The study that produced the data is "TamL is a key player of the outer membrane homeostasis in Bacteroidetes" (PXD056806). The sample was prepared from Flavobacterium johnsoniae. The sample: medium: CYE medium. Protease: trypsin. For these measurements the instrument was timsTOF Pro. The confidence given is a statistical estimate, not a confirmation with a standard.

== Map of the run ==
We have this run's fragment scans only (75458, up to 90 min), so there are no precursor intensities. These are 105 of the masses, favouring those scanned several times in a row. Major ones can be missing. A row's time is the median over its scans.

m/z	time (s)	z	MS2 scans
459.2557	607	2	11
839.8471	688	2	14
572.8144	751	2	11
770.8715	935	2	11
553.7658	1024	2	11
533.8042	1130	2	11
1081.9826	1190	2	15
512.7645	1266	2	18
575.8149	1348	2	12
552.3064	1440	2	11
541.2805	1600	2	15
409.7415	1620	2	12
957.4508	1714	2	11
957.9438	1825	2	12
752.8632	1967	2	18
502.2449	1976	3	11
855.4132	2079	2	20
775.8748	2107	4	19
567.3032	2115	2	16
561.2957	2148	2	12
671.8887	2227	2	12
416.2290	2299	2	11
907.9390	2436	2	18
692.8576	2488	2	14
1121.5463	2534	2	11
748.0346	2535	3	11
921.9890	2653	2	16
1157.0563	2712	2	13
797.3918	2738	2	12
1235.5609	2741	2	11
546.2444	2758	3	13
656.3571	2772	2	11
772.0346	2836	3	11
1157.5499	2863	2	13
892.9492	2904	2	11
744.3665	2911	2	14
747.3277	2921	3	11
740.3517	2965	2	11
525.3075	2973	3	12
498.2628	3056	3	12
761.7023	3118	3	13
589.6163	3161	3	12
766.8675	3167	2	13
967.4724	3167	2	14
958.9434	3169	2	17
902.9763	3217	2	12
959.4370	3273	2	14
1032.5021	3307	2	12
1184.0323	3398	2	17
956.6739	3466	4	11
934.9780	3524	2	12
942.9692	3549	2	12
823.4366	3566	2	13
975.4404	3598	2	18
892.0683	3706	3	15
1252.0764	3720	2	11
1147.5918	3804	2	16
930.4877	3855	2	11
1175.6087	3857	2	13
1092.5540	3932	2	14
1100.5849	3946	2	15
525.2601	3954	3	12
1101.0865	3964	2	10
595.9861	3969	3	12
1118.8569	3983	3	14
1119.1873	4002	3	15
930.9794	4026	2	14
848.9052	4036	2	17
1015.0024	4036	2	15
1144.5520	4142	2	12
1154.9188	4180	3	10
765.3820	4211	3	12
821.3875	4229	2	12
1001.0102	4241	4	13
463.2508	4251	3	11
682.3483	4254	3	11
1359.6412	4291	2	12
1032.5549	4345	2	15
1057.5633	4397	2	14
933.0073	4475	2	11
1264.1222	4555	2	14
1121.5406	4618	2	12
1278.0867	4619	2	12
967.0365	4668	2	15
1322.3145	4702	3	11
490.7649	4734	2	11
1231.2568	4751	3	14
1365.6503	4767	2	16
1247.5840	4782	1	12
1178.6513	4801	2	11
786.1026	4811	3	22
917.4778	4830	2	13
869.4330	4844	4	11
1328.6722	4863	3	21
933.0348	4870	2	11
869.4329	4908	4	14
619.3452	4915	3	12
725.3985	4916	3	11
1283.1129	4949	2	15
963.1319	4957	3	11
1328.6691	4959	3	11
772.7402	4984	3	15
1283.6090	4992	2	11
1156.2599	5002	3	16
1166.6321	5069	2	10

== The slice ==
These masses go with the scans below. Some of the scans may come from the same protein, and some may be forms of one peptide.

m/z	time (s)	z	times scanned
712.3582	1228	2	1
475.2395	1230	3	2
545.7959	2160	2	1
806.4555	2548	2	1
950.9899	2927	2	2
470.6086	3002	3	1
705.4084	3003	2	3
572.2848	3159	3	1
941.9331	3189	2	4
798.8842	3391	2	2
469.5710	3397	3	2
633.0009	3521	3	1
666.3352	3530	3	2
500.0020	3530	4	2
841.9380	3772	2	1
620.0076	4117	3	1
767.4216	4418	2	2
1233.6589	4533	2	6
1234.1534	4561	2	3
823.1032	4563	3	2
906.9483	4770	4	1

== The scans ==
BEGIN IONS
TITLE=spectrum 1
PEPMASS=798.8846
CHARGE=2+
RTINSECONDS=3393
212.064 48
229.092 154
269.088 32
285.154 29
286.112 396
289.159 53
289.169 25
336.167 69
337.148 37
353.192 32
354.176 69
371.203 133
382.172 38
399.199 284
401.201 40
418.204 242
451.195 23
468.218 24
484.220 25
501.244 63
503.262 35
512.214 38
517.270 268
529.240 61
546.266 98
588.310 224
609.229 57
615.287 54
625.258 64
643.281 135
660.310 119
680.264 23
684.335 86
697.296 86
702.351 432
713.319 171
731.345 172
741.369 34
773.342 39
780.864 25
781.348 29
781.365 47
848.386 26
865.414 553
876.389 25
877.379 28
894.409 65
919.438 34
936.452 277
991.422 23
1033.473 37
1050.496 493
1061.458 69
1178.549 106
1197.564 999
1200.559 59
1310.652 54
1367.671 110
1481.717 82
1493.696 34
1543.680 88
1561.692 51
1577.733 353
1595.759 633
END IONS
Labelled peaks: none made
Leading candidate: no reliable match
Several fragments fit a peptide of similar m/z: NNGIFNAYNAVENR, 2+, precursor 798.38. Ions: b2 229.092, y2 289.159, b4 399.199, y3 418.204, y4 517.270, b5 546.266, y5 588.310, b6 660.310, y6 702.351, b7 731.345, y7 865.414, b8 894.409, y8 936.452, y9 1050.496, y10 1197.564, y11 1310.652, y12 1367.671, y13 1481.717

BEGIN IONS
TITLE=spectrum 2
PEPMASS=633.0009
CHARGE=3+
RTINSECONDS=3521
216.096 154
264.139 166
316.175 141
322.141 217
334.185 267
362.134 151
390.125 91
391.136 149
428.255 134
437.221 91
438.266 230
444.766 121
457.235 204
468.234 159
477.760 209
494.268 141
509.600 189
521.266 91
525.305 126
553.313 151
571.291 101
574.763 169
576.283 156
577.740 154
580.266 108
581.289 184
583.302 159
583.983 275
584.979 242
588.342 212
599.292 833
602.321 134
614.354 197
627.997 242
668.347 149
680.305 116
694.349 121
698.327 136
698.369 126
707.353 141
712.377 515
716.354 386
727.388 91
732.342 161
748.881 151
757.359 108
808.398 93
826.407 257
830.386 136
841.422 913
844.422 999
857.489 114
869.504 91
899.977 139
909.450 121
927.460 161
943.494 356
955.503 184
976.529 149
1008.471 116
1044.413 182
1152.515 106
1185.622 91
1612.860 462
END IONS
Labelled peaks:
428.255	internal VTNI
438.266	y3
477.760	b8^2+
581.289	b5-H2O
599.292	b5
698.369	y11-NH3^2+
712.377	b6
716.354	y5
748.881	y12-NH3^2+
826.407	y6-H2O
841.422	b7
844.422	y6
943.494	y7
1185.622	y9
1612.860	y13
Leading candidate: FHVTNIELVQDYYKK
Chance of being right: 99%
Source protein: KDO2-lipid IV(A) lauroyltransferase (SAMN05444388_11431, A0A1M5UKN0)

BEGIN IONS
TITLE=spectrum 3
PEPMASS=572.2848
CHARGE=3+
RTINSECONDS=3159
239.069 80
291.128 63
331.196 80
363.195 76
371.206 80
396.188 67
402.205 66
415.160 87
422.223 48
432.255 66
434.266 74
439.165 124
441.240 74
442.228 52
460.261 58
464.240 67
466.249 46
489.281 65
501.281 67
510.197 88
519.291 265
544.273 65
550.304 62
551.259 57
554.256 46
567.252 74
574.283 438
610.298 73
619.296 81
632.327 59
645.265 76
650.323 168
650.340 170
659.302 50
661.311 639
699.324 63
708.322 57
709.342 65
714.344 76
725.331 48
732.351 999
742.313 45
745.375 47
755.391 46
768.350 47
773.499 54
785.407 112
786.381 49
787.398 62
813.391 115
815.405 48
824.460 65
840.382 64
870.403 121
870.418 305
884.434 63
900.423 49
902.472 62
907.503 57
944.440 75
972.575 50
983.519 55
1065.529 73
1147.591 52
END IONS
Labelled peaks:
331.196	y3
432.255	b4
439.165	internal SMYG
441.240	y4-H2O
442.228	y4-NH3
501.281	b5-H2O
519.291	b5
574.283	y5
632.327	b6-H2O
650.340	b6
661.311	y6
714.344	y7-H2O
732.351	y7
813.391	b7
870.418	b8
884.434	y9-H2O
902.472	y9
983.519	b9
1065.529	y10
Leading candidate: KGFVSMYGLASDQSPK
Chance of being right: 99%
Source protein: KDO2-lipid IV(A) lauroyltransferase (SAMN05444388_11431, A0A1M5UKN0)

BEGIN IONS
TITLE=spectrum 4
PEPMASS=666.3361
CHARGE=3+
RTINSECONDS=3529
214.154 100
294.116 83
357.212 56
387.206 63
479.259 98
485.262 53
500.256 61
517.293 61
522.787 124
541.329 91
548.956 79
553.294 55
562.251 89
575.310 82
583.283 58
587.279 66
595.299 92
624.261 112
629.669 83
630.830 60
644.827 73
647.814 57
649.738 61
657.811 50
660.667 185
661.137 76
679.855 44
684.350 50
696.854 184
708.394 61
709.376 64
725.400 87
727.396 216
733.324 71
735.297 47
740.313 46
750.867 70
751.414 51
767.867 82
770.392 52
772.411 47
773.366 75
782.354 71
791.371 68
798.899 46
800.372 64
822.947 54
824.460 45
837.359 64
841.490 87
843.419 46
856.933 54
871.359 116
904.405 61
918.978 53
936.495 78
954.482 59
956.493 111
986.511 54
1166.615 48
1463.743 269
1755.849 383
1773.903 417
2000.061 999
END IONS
Labelled peaks:
214.154	a2
387.206	b3-H2O
541.329	y4
587.279	b5-H2O
660.667	prec-NH3^3+
696.854	y10^2+
709.376	y5-H2O
727.396	y5
986.511	y7-NH3
1166.615	y8
1463.743	y11
1755.849	y13
Leading candidate: QIYEAPEYYLWTHKR
Chance of being right: 90%
Source protein: KDO2-lipid IV(A) lauroyltransferase (SAMN05444388_11431, A0A1M5UKN0)

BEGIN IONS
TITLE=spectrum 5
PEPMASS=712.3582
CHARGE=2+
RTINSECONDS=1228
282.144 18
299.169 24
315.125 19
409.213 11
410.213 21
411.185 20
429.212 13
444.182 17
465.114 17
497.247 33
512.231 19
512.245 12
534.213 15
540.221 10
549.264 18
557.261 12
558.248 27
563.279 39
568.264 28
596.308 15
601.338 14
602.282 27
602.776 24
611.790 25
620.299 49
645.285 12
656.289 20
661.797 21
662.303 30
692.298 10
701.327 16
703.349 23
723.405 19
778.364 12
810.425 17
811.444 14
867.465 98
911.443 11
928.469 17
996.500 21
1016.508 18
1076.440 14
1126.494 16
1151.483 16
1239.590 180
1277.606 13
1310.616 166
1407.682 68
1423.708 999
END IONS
Labelled peaks:
282.144	b3-NH3
299.169	b3
409.213	y3
411.185	b4-NH3
540.221	b5-NH3
557.261	b5
563.279	y10^2+
611.790	y11-NH3^2+
620.299	y11^2+
703.349	prec-H2O^2+
723.405	y6
810.425	y7
867.465	y8
911.443	b9-NH3
928.469	b9
996.500	y9
1239.590	y11
1277.606	b12
1310.616	y12
1423.708	prec
Leading candidate: LANEEGSKVSFDK
Chance of being right: 99%
Source protein: Large ribosomal subunit protein bL21 (rplU, A5FJP5)

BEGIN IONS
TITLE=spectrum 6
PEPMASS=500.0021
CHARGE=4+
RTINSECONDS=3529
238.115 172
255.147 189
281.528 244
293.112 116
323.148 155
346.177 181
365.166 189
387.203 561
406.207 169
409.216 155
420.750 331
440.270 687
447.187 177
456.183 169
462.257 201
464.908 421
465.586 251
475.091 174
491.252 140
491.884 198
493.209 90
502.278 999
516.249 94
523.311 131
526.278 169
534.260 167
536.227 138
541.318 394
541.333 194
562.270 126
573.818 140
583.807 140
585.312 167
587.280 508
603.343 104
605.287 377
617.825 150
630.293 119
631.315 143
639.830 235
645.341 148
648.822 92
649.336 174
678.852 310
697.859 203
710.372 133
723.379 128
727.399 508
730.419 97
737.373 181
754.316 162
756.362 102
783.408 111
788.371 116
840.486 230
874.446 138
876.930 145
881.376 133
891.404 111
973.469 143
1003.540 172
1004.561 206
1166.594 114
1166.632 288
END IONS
The same neutral mass as scan 4, at another charge and at about the same time. Shared peaks include that scan's y4, y5 and y8.
Labelled peaks:
293.112	internal YE
387.203	b3-H2O
420.750	y6^2+
440.270	y3
464.908	y10^3+
502.278	y7^2+
516.249	b4-H2O
523.311	y4-H2O
534.260	b4
541.318	y4
583.807	y8^2+
587.280	b5-H2O
605.287	b5
710.372	y5-NH3
723.379	y11-H2O^2+
727.399	y5
788.371	y12-NH3^2+
840.486	y6
1003.540	y7
1166.594	y8
Leading candidate: QIYEAPEYYLWTHKR
Chance of being right: 99%
Source protein: KDO2-lipid IV(A) lauroyltransferase (SAMN05444388_11431, A0A1M5UKN0)

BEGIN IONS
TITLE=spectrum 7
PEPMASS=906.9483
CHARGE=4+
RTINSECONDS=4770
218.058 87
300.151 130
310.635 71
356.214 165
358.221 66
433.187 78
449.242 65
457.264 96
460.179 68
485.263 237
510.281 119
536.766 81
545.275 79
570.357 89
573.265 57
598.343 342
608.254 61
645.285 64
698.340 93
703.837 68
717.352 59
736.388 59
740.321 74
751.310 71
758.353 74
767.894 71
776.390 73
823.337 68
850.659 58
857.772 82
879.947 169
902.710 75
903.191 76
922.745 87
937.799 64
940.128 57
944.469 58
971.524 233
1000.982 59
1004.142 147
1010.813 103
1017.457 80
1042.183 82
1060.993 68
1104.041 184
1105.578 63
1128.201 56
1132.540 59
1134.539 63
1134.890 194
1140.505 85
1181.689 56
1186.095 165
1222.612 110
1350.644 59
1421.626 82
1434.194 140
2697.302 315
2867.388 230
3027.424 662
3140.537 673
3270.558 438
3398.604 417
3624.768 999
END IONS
Labelled peaks:
356.214	b3
449.242	internal AYIT
457.264	a4
485.263	b4
536.766	y9-NH3^2+
545.275	y9^2+
598.343	b5
698.340	y18^3+
703.837	y12^2+
944.469	y8-NH3
1434.194	y25^2+
2697.302	y23
2867.388	y25
3027.424	y26
3140.537	y27
3398.604	y29
3624.768	prec
Leading candidate: IIEELC(cam)GIEQAYITTIHSFTTDQSLHDQPHK
Chance of being right: 90%
Source protein: Glyceraldehyde 3-phosphate dehydrogenase (SAMN05444388_103213, A0A1M5KU26)

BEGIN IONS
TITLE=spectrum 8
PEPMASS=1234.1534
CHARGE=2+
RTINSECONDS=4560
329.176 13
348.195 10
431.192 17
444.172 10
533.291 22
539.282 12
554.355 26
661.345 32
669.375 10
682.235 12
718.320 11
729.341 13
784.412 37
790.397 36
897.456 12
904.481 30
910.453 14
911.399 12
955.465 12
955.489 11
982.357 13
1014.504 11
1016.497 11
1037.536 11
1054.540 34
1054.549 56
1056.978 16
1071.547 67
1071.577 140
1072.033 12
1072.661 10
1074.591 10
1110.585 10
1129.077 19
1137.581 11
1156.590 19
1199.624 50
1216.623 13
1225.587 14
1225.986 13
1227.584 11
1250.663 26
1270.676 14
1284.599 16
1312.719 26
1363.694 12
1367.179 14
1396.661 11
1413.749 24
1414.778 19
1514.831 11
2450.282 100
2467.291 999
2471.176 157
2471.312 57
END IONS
Labelled peaks:
329.176	y3-H2O
533.291	y5
539.282	internal PAIEGA
554.355	b5
661.345	y7
669.375	b6
784.412	b7
790.397	y8
955.465	b9
1054.540	b10
1071.547	y22^2+
1071.577	y11
1137.581	b11-H2O
1199.624	y13
1250.663	b12-H2O
1312.719	y14
1413.749	y15
2467.291	prec
Leading candidate: VLLLDDN(deam)GNVTLGAPAIEGASVEAK
Chance of being right: 95%
Source protein: Large ribosomal subunit protein bL21 (rplU, A5FJP5)

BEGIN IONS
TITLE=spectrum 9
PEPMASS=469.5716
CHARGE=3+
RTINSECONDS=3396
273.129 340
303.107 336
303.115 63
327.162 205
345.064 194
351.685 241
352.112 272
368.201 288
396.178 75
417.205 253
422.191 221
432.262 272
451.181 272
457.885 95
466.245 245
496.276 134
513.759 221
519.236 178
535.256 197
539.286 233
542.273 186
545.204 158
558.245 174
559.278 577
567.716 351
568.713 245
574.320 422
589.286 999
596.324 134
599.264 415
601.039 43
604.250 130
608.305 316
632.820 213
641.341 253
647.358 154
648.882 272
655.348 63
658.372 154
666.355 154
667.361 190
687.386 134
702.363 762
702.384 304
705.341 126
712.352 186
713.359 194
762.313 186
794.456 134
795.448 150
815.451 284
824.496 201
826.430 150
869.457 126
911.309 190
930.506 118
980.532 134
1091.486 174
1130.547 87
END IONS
Labelled peaks:
351.685	y5^2+
559.278	y9^2+
589.286	y4
632.820	y10^2+
702.363	y5
705.341	b7
815.451	y6
Leading candidate: AAFGMNIIYHNR
Chance of being right: 90%
Source protein: Glyoxylate/hydroxypyruvate reductase B (Fjoh_1909, A5FIN4)

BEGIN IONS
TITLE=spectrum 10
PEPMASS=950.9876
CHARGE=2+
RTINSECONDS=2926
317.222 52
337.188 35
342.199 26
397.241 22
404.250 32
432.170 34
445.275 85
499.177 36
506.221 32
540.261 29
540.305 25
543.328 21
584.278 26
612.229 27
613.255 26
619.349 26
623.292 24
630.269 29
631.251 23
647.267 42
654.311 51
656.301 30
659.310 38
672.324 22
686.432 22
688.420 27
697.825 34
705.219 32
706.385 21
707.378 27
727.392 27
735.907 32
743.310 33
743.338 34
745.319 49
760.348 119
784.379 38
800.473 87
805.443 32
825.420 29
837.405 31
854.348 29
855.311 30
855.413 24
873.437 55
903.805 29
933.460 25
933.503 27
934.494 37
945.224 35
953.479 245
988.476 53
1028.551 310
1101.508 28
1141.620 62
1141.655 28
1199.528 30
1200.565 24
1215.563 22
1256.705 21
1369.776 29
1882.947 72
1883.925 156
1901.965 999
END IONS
Labelled peaks:
317.222	y3
432.170	b4
445.275	y4
619.349	y12-NH3^2+
647.267	b6
686.432	y7
743.310	b7-NH3
760.348	b7
800.473	y8
855.413	b8-H2O
873.437	b8
1028.551	y10
1101.508	b10
1141.620	y11
1215.563	b11
Leading candidate: TDSQTNLINNNAGIQAVK
Chance of being right: 90%
Source protein: FAD:protein FMN transferase (SAMN05444388_1258, A0A1M5W805)

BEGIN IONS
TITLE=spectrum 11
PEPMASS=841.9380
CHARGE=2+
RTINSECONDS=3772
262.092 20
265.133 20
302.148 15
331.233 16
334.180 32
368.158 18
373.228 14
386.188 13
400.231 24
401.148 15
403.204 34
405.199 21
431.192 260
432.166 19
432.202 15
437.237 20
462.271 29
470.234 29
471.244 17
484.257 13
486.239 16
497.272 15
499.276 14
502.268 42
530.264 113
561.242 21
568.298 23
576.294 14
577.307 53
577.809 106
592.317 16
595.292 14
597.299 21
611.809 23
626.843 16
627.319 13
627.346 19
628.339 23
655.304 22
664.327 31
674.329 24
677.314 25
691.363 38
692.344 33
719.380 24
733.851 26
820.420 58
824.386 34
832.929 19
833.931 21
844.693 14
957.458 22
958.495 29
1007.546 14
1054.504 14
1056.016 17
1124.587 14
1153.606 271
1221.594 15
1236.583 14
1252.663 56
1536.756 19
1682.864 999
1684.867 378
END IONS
Labelled peaks:
302.148	b3
331.233	y3
403.204	a4
431.192	b4
462.271	y4
470.234	y9-H2O^2+
502.268	a5
530.264	b5
568.298	y11-H2O^2+
577.307	y11^2+
626.843	y12^2+
627.319	b6
627.346	y12^2+ iso1
691.363	y13^2+
719.380	y7
820.420	y8
832.929	prec-H2O^2+
1153.606	y11
1221.594	b12
1252.663	y12
1536.756	b15
1682.864	prec
Leading candidate: MGIEVPVHTGAEMLAK
Chance of being right: 99%
Source protein: KDO2-lipid IV(A) lauroyltransferase (SAMN05444388_11431, A0A1M5UKN0)

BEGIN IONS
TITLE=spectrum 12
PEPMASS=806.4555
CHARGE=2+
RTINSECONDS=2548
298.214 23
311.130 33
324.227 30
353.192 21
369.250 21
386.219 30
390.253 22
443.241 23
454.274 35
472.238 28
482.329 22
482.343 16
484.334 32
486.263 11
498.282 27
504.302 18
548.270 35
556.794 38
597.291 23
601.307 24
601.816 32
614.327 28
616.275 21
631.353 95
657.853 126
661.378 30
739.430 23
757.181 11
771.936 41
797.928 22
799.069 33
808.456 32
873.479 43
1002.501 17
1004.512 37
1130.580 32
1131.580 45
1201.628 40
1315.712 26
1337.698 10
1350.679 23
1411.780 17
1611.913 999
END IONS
Labelled peaks:
298.214	b3
482.329	b5
486.263	y4-NH3
556.794	y9-H2O^2+
601.307	y10^2+
614.327	y5-NH3
631.353	y5
657.853	y11^2+
739.430	b7
797.928	prec-NH3^2+
873.479	y7
1130.580	y9
1131.580	y9 iso1
1201.628	y10
1337.698	b12
1611.913	prec
Leading candidate: ALILAEQEIQNNKK
Chance of being right: 90%
Source protein: Helix-turn-helix domain protein (Fjoh_3445, A5FEA4)

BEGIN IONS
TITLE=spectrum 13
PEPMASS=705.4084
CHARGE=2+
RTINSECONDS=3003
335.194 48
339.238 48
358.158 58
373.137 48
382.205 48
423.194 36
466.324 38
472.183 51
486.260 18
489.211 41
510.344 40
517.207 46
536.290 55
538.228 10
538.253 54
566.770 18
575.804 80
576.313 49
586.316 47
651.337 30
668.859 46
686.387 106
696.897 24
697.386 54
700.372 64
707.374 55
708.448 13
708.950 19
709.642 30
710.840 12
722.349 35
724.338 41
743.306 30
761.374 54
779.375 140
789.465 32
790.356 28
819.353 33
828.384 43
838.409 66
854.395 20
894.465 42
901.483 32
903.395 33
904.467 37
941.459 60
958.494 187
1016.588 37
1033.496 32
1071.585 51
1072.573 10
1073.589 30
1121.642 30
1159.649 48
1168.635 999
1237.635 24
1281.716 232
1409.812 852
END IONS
Labelled peaks:
339.238	b3
536.290	y10^2+
575.804	y11-H2O^2+
576.313	y11-NH3^2+
686.387	y6
696.897	prec-NH3^2+
901.483	y8
941.459	y9-NH3
958.494	y9
1071.585	y10
1168.635	y11
1281.716	y12
1409.812	prec
Leading candidate: KIPIGNTPDVLSR
Chance of being right: 99%
Source protein: Glyoxylate/hydroxypyruvate reductase B (Fjoh_1909, A5FIN4)

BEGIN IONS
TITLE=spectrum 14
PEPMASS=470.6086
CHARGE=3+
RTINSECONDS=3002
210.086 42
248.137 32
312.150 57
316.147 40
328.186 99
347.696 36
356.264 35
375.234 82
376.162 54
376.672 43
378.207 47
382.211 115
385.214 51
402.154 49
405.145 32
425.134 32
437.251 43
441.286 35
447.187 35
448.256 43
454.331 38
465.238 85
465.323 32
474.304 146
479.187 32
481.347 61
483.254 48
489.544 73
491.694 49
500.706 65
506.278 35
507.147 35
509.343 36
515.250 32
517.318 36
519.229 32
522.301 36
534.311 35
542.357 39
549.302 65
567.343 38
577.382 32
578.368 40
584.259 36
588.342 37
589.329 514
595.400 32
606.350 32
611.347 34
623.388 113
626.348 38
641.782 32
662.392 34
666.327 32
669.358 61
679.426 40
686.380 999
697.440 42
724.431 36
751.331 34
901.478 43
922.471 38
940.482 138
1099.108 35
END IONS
Labelled peaks:
328.186	internal DVL
375.234	y3
382.211	internal PIGN
385.214	y7-H2O^2+
474.304	y4
481.347	a5
483.254	internal PIGNT
509.343	b5
589.329	y5
623.388	b6
669.358	y6-NH3
686.380	y6
724.431	b7
901.478	y8
940.482	y9-H2O
Leading candidate: KIPIGNTPDVLSR
Chance of being right: 99%
Source protein: Glyoxylate/hydroxypyruvate reductase B (Fjoh_1909, A5FIN4)

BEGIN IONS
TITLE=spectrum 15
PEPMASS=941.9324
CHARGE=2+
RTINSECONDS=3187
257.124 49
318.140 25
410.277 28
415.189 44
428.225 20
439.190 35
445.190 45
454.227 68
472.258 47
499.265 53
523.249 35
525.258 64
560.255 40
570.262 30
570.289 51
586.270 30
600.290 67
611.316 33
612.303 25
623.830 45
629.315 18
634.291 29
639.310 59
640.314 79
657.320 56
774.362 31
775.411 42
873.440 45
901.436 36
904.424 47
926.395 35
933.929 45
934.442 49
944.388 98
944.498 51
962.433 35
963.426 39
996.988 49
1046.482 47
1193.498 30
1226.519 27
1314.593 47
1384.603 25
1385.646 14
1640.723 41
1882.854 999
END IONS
Labelled peaks:
570.289	b7
634.291	y6
639.310	b8-H2O
657.320	b8
873.440	a10
901.436	b10
1384.603	y14
1640.723	y18
1882.854	prec
Leading candidate: LEGGAAASPFGSGFGDNNSK
Chance of being right: 90%
Source protein: Lipoprotein (SAMN05444388_11370, A0A1M5UA25)

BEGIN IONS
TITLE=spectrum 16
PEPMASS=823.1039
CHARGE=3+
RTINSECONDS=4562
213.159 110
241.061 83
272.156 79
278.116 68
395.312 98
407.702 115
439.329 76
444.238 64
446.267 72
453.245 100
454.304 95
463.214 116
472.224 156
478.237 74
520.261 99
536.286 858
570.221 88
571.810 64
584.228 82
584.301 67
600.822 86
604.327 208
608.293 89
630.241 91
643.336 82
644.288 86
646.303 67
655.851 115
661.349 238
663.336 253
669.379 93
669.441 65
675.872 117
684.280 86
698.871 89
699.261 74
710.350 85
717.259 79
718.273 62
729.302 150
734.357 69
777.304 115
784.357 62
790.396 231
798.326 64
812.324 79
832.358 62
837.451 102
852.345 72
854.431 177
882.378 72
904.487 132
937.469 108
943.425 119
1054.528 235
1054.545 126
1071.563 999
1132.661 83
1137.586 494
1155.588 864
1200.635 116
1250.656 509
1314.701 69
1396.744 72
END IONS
The same neutral mass as scan 8, at another charge and at about the same time. Shared peaks include scan 8's b6, b10, y7, y8 and y11.
Labelled peaks:
213.159	b2
439.329	b4
446.267	y4
536.286	y11^2+
571.810	y12^2+
604.327	y6
643.336	y7-H2O
661.349	y7
669.379	b6
698.871	y15-NH3^2+
790.396	y8
937.469	b9-H2O
1054.545	b10
1071.563	y11
1137.586	b11-H2O
1155.588	b11
1250.656	b12-H2O
1396.744	b14
Leading candidate: VLLLDDN(deam)GNVTLGAPAIEGASVEAK
Chance of being right: 70%
Lower-ranked matches: VLLLDDNGN(deam)VTLGAPAIEGASVEAK [15%]
The peaks do not settle the modification site.
Source protein: Large ribosomal subunit protein bL21 (rplU, A5FJP5)

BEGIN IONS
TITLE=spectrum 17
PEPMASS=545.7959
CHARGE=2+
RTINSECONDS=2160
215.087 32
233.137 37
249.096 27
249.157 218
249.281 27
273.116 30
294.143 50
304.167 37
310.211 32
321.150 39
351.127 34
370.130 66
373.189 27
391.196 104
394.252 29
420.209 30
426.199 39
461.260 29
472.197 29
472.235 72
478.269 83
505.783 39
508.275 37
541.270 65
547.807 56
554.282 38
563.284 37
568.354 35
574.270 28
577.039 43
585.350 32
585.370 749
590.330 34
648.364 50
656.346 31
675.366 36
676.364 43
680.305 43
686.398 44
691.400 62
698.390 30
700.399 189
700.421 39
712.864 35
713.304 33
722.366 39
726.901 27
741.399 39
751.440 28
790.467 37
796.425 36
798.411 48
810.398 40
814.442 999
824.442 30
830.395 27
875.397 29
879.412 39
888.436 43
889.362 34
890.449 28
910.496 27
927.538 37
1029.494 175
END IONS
Labelled peaks:
249.157	a2
310.211	internal PVI
373.189	b3-H2O
391.196	b3
426.199	internal NDPV
568.354	y5-NH3
585.370	y5
700.399	y6
796.425	y7-H2O
798.411	b7-NH3
814.442	y7
910.496	y8-NH3
927.538	y8
Leading candidate: YINDPVITR
Chance of being right: 98%
Source protein: Helix-turn-helix domain protein (Fjoh_3445, A5FEA4)

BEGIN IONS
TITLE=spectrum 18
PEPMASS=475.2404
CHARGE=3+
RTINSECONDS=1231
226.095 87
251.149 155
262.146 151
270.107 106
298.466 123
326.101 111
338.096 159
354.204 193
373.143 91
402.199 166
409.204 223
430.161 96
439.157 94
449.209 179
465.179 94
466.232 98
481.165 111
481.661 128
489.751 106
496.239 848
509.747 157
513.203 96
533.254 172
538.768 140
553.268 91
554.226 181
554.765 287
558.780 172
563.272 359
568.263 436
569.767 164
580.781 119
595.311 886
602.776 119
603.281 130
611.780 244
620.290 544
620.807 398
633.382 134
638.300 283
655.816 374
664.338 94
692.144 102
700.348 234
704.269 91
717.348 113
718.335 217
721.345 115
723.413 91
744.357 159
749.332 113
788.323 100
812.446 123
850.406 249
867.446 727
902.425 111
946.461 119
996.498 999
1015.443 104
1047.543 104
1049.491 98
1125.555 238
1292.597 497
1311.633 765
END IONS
The same neutral mass as scan 5, in a different charge state and at about the same time. Shared peaks include that scan's y3, y6, y8, y9, y10^2+ and y11^2+.
Labelled peaks:
402.199	internal EGSK
409.204	y3
489.751	y9-H2O^2+
496.239	y4
554.765	y10-NH3^2+
563.272	y10^2+
595.311	y5
611.780	y11-NH3^2+
620.290	y11^2+
655.816	y12^2+
723.413	y6
867.446	y8
996.498	y9
1125.555	y10
1292.597	y12-H2O
Leading candidate: LANEEGSKVSFDK
Chance of being right: 99%
Source protein: Large ribosomal subunit protein bL21 (rplU, A5FJP5)

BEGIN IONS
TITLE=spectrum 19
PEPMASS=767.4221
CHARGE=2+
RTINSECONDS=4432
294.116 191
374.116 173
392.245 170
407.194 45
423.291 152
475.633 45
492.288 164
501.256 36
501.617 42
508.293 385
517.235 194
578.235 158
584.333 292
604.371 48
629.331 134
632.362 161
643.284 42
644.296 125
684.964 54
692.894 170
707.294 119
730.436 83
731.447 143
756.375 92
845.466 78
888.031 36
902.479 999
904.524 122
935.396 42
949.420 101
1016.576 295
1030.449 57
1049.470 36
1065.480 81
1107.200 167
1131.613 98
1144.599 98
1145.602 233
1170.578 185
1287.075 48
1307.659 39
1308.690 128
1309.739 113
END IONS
Labelled peaks:
374.116	internal DEE
508.293	y9^2+
604.371	a5
632.362	b5
730.436	y6
845.466	y7
902.479	y8
1144.599	y10
1307.659	y11
Leading candidate: ILYEIGDEELVLK
Chance of being right: 99%
Source protein: Helix-turn-helix domain protein (Fjoh_3445, A5FEA4)

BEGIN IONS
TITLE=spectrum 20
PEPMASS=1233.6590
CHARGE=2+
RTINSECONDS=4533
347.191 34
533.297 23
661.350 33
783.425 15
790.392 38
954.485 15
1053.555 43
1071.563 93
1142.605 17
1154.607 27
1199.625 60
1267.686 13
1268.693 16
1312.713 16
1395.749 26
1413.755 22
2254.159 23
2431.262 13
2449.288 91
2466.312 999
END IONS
Compared with scan 8, the neutral mass is about 0.99 Da lighter. Recurring here: scan 8's y5, y7, y8, y11, y13, y14 and y15. Shifted by that mass: scan 8's b7 to 783.425, b9 to 954.485, b10 to 1053.555.
Labelled peaks:
347.191	y3
533.297	y5
661.350	y7
783.425	b7
790.392	y8
954.485	b9
1053.555	b10
1071.563	y11
1142.605	y12
1154.607	b11
1199.625	y13
1267.686	b12
1268.693	b12 iso1
1312.713	y14
1395.749	b14
1413.755	y15
2254.159	y23
2466.312	prec
Leading candidate: VLLLDDNGNVTLGAPAIEGASVEAK
Chance of being right: 99%
Source protein: Large ribosomal subunit protein bL21 (rplU, A5FJP5)

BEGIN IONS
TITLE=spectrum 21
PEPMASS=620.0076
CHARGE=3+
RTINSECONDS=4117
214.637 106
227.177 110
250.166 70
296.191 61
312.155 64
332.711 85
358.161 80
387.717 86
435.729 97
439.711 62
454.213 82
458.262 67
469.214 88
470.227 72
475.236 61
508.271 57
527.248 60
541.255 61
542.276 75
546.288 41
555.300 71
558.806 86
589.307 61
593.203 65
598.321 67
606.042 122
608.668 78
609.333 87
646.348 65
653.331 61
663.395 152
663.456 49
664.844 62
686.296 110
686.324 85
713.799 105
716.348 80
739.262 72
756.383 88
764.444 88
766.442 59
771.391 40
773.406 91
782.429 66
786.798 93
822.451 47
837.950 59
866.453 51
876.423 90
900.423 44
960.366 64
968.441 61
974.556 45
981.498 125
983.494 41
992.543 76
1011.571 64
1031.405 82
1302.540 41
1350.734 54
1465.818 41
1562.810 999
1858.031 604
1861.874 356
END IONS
Labelled peaks:
296.191	b3
312.155	internal VPD
508.271	b5
663.395	y5
764.444	y6
773.406	y14-NH3^2+
822.451	y15-H2O^2+
866.453	b9
974.556	y8-H2O
981.498	b10
992.543	y8
1350.734	y12
1562.810	y14
Leading candidate: VPVPDGSLTDITFNVKR
Chance of being right: 90%
Source protein: Glyceraldehyde 3-phosphate dehydrogenase (SAMN05444388_103213, A0A1M5KU26)

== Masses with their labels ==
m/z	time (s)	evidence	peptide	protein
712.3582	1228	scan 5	LANEEGSKVSFDK	rplU
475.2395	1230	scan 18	LANEEGSKVSFDK	rplU
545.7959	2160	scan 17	YINDPVITR	Helix-turn-helix domain protein (A5FEA4)
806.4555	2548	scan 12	ALILAEQEIQNNKK	Helix-turn-helix domain protein (A5FEA4)
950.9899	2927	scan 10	TDSQTNLINNNAGIQAVK	FAD:protein FMN transferase (A0A1M5W805)
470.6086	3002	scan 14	KIPIGNTPDVLSR	Glyoxylate/hydroxypyruvate reductase B (A5FIN4)
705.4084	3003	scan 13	KIPIGNTPDVLSR	Glyoxylate/hydroxypyruvate reductase B (A5FIN4)
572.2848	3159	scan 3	KGFVSMYGLASDQSPK	KDO2-lipid IV(A) lauroyltransferase (A0A1M5UKN0)
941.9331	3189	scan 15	LEGGAAASPFGSGFGDNNSK	Lipoprotein (A0A1M5UA25)
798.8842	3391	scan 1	not assigned	-
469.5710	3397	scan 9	AAFGMNIIYHNR	Glyoxylate/hydroxypyruvate reductase B (A5FIN4)
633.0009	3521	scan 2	FHVTNIELVQDYYKK	KDO2-lipid IV(A) lauroyltransferase (A0A1M5UKN0)
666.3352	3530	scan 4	QIYEAPEYYLWTHKR	KDO2-lipid IV(A) lauroyltransferase (A0A1M5UKN0)
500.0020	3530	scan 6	QIYEAPEYYLWTHKR	KDO2-lipid IV(A) lauroyltransferase (A0A1M5UKN0)
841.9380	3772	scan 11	MGIEVPVHTGAEMLAK	KDO2-lipid IV(A) lauroyltransferase (A0A1M5UKN0)
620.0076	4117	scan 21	VPVPDGSLTDITFNVKR	Glyceraldehyde 3-phosphate dehydrogenase (A0A1M5KU26)
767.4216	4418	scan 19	ILYEIGDEELVLK	Helix-turn-helix domain protein (A5FEA4)
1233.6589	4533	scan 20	VLLLDDNGNVTLGAPAIEGASVEAK	rplU
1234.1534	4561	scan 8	VLLLDDN(deam)GNVTLGAPAIEGASVEAK	rplU
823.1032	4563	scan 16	VLLLDDN(deam)GNVTLGAPAIEGASVEAK (site uncertain)	rplU
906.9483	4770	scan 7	IIEELC(cam)GIEQAYITTIHSFTTDQSLHDQPHK	Glyceraldehyde 3-phosphate dehydrogenase (A0A1M5KU26)

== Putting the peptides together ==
- Scans 2, 3, 4, 6 and 11: 4 peptides of KDO2-lipid IV(A) lauroyltransferase (SAMN05444388_11431, A0A1M5UKN0). These scans cover residues 95-109, 180-195, 206-221 and 270-284 of its 290 residues.
- Scans 5, 8, 16, 18 and 20: 2 peptides of Large ribosomal subunit protein bL21 (rplU, A5FJP5). These scans cover residues 25-62 of its 147 residues.
- Scans 7 and 21: 2 peptides of Glyceraldehyde 3-phosphate dehydrogenase (SAMN05444388_103213, A0A1M5KU26). These scans cover residues 163-193 and 234-250 of its 332 residues.
- Scans 9, 13 and 14: 2 peptides of Glyoxylate/hydroxypyruvate reductase B (Fjoh_1909, A5FIN4). These scans cover residues 90-102 and 167-178 of its 325 residues.
- Scans 12, 17 and 19: 3 peptides of Helix-turn-helix domain protein (Fjoh_3445, A5FEA4). These scans cover residues 68-94 and 219-227 of its 335 residues.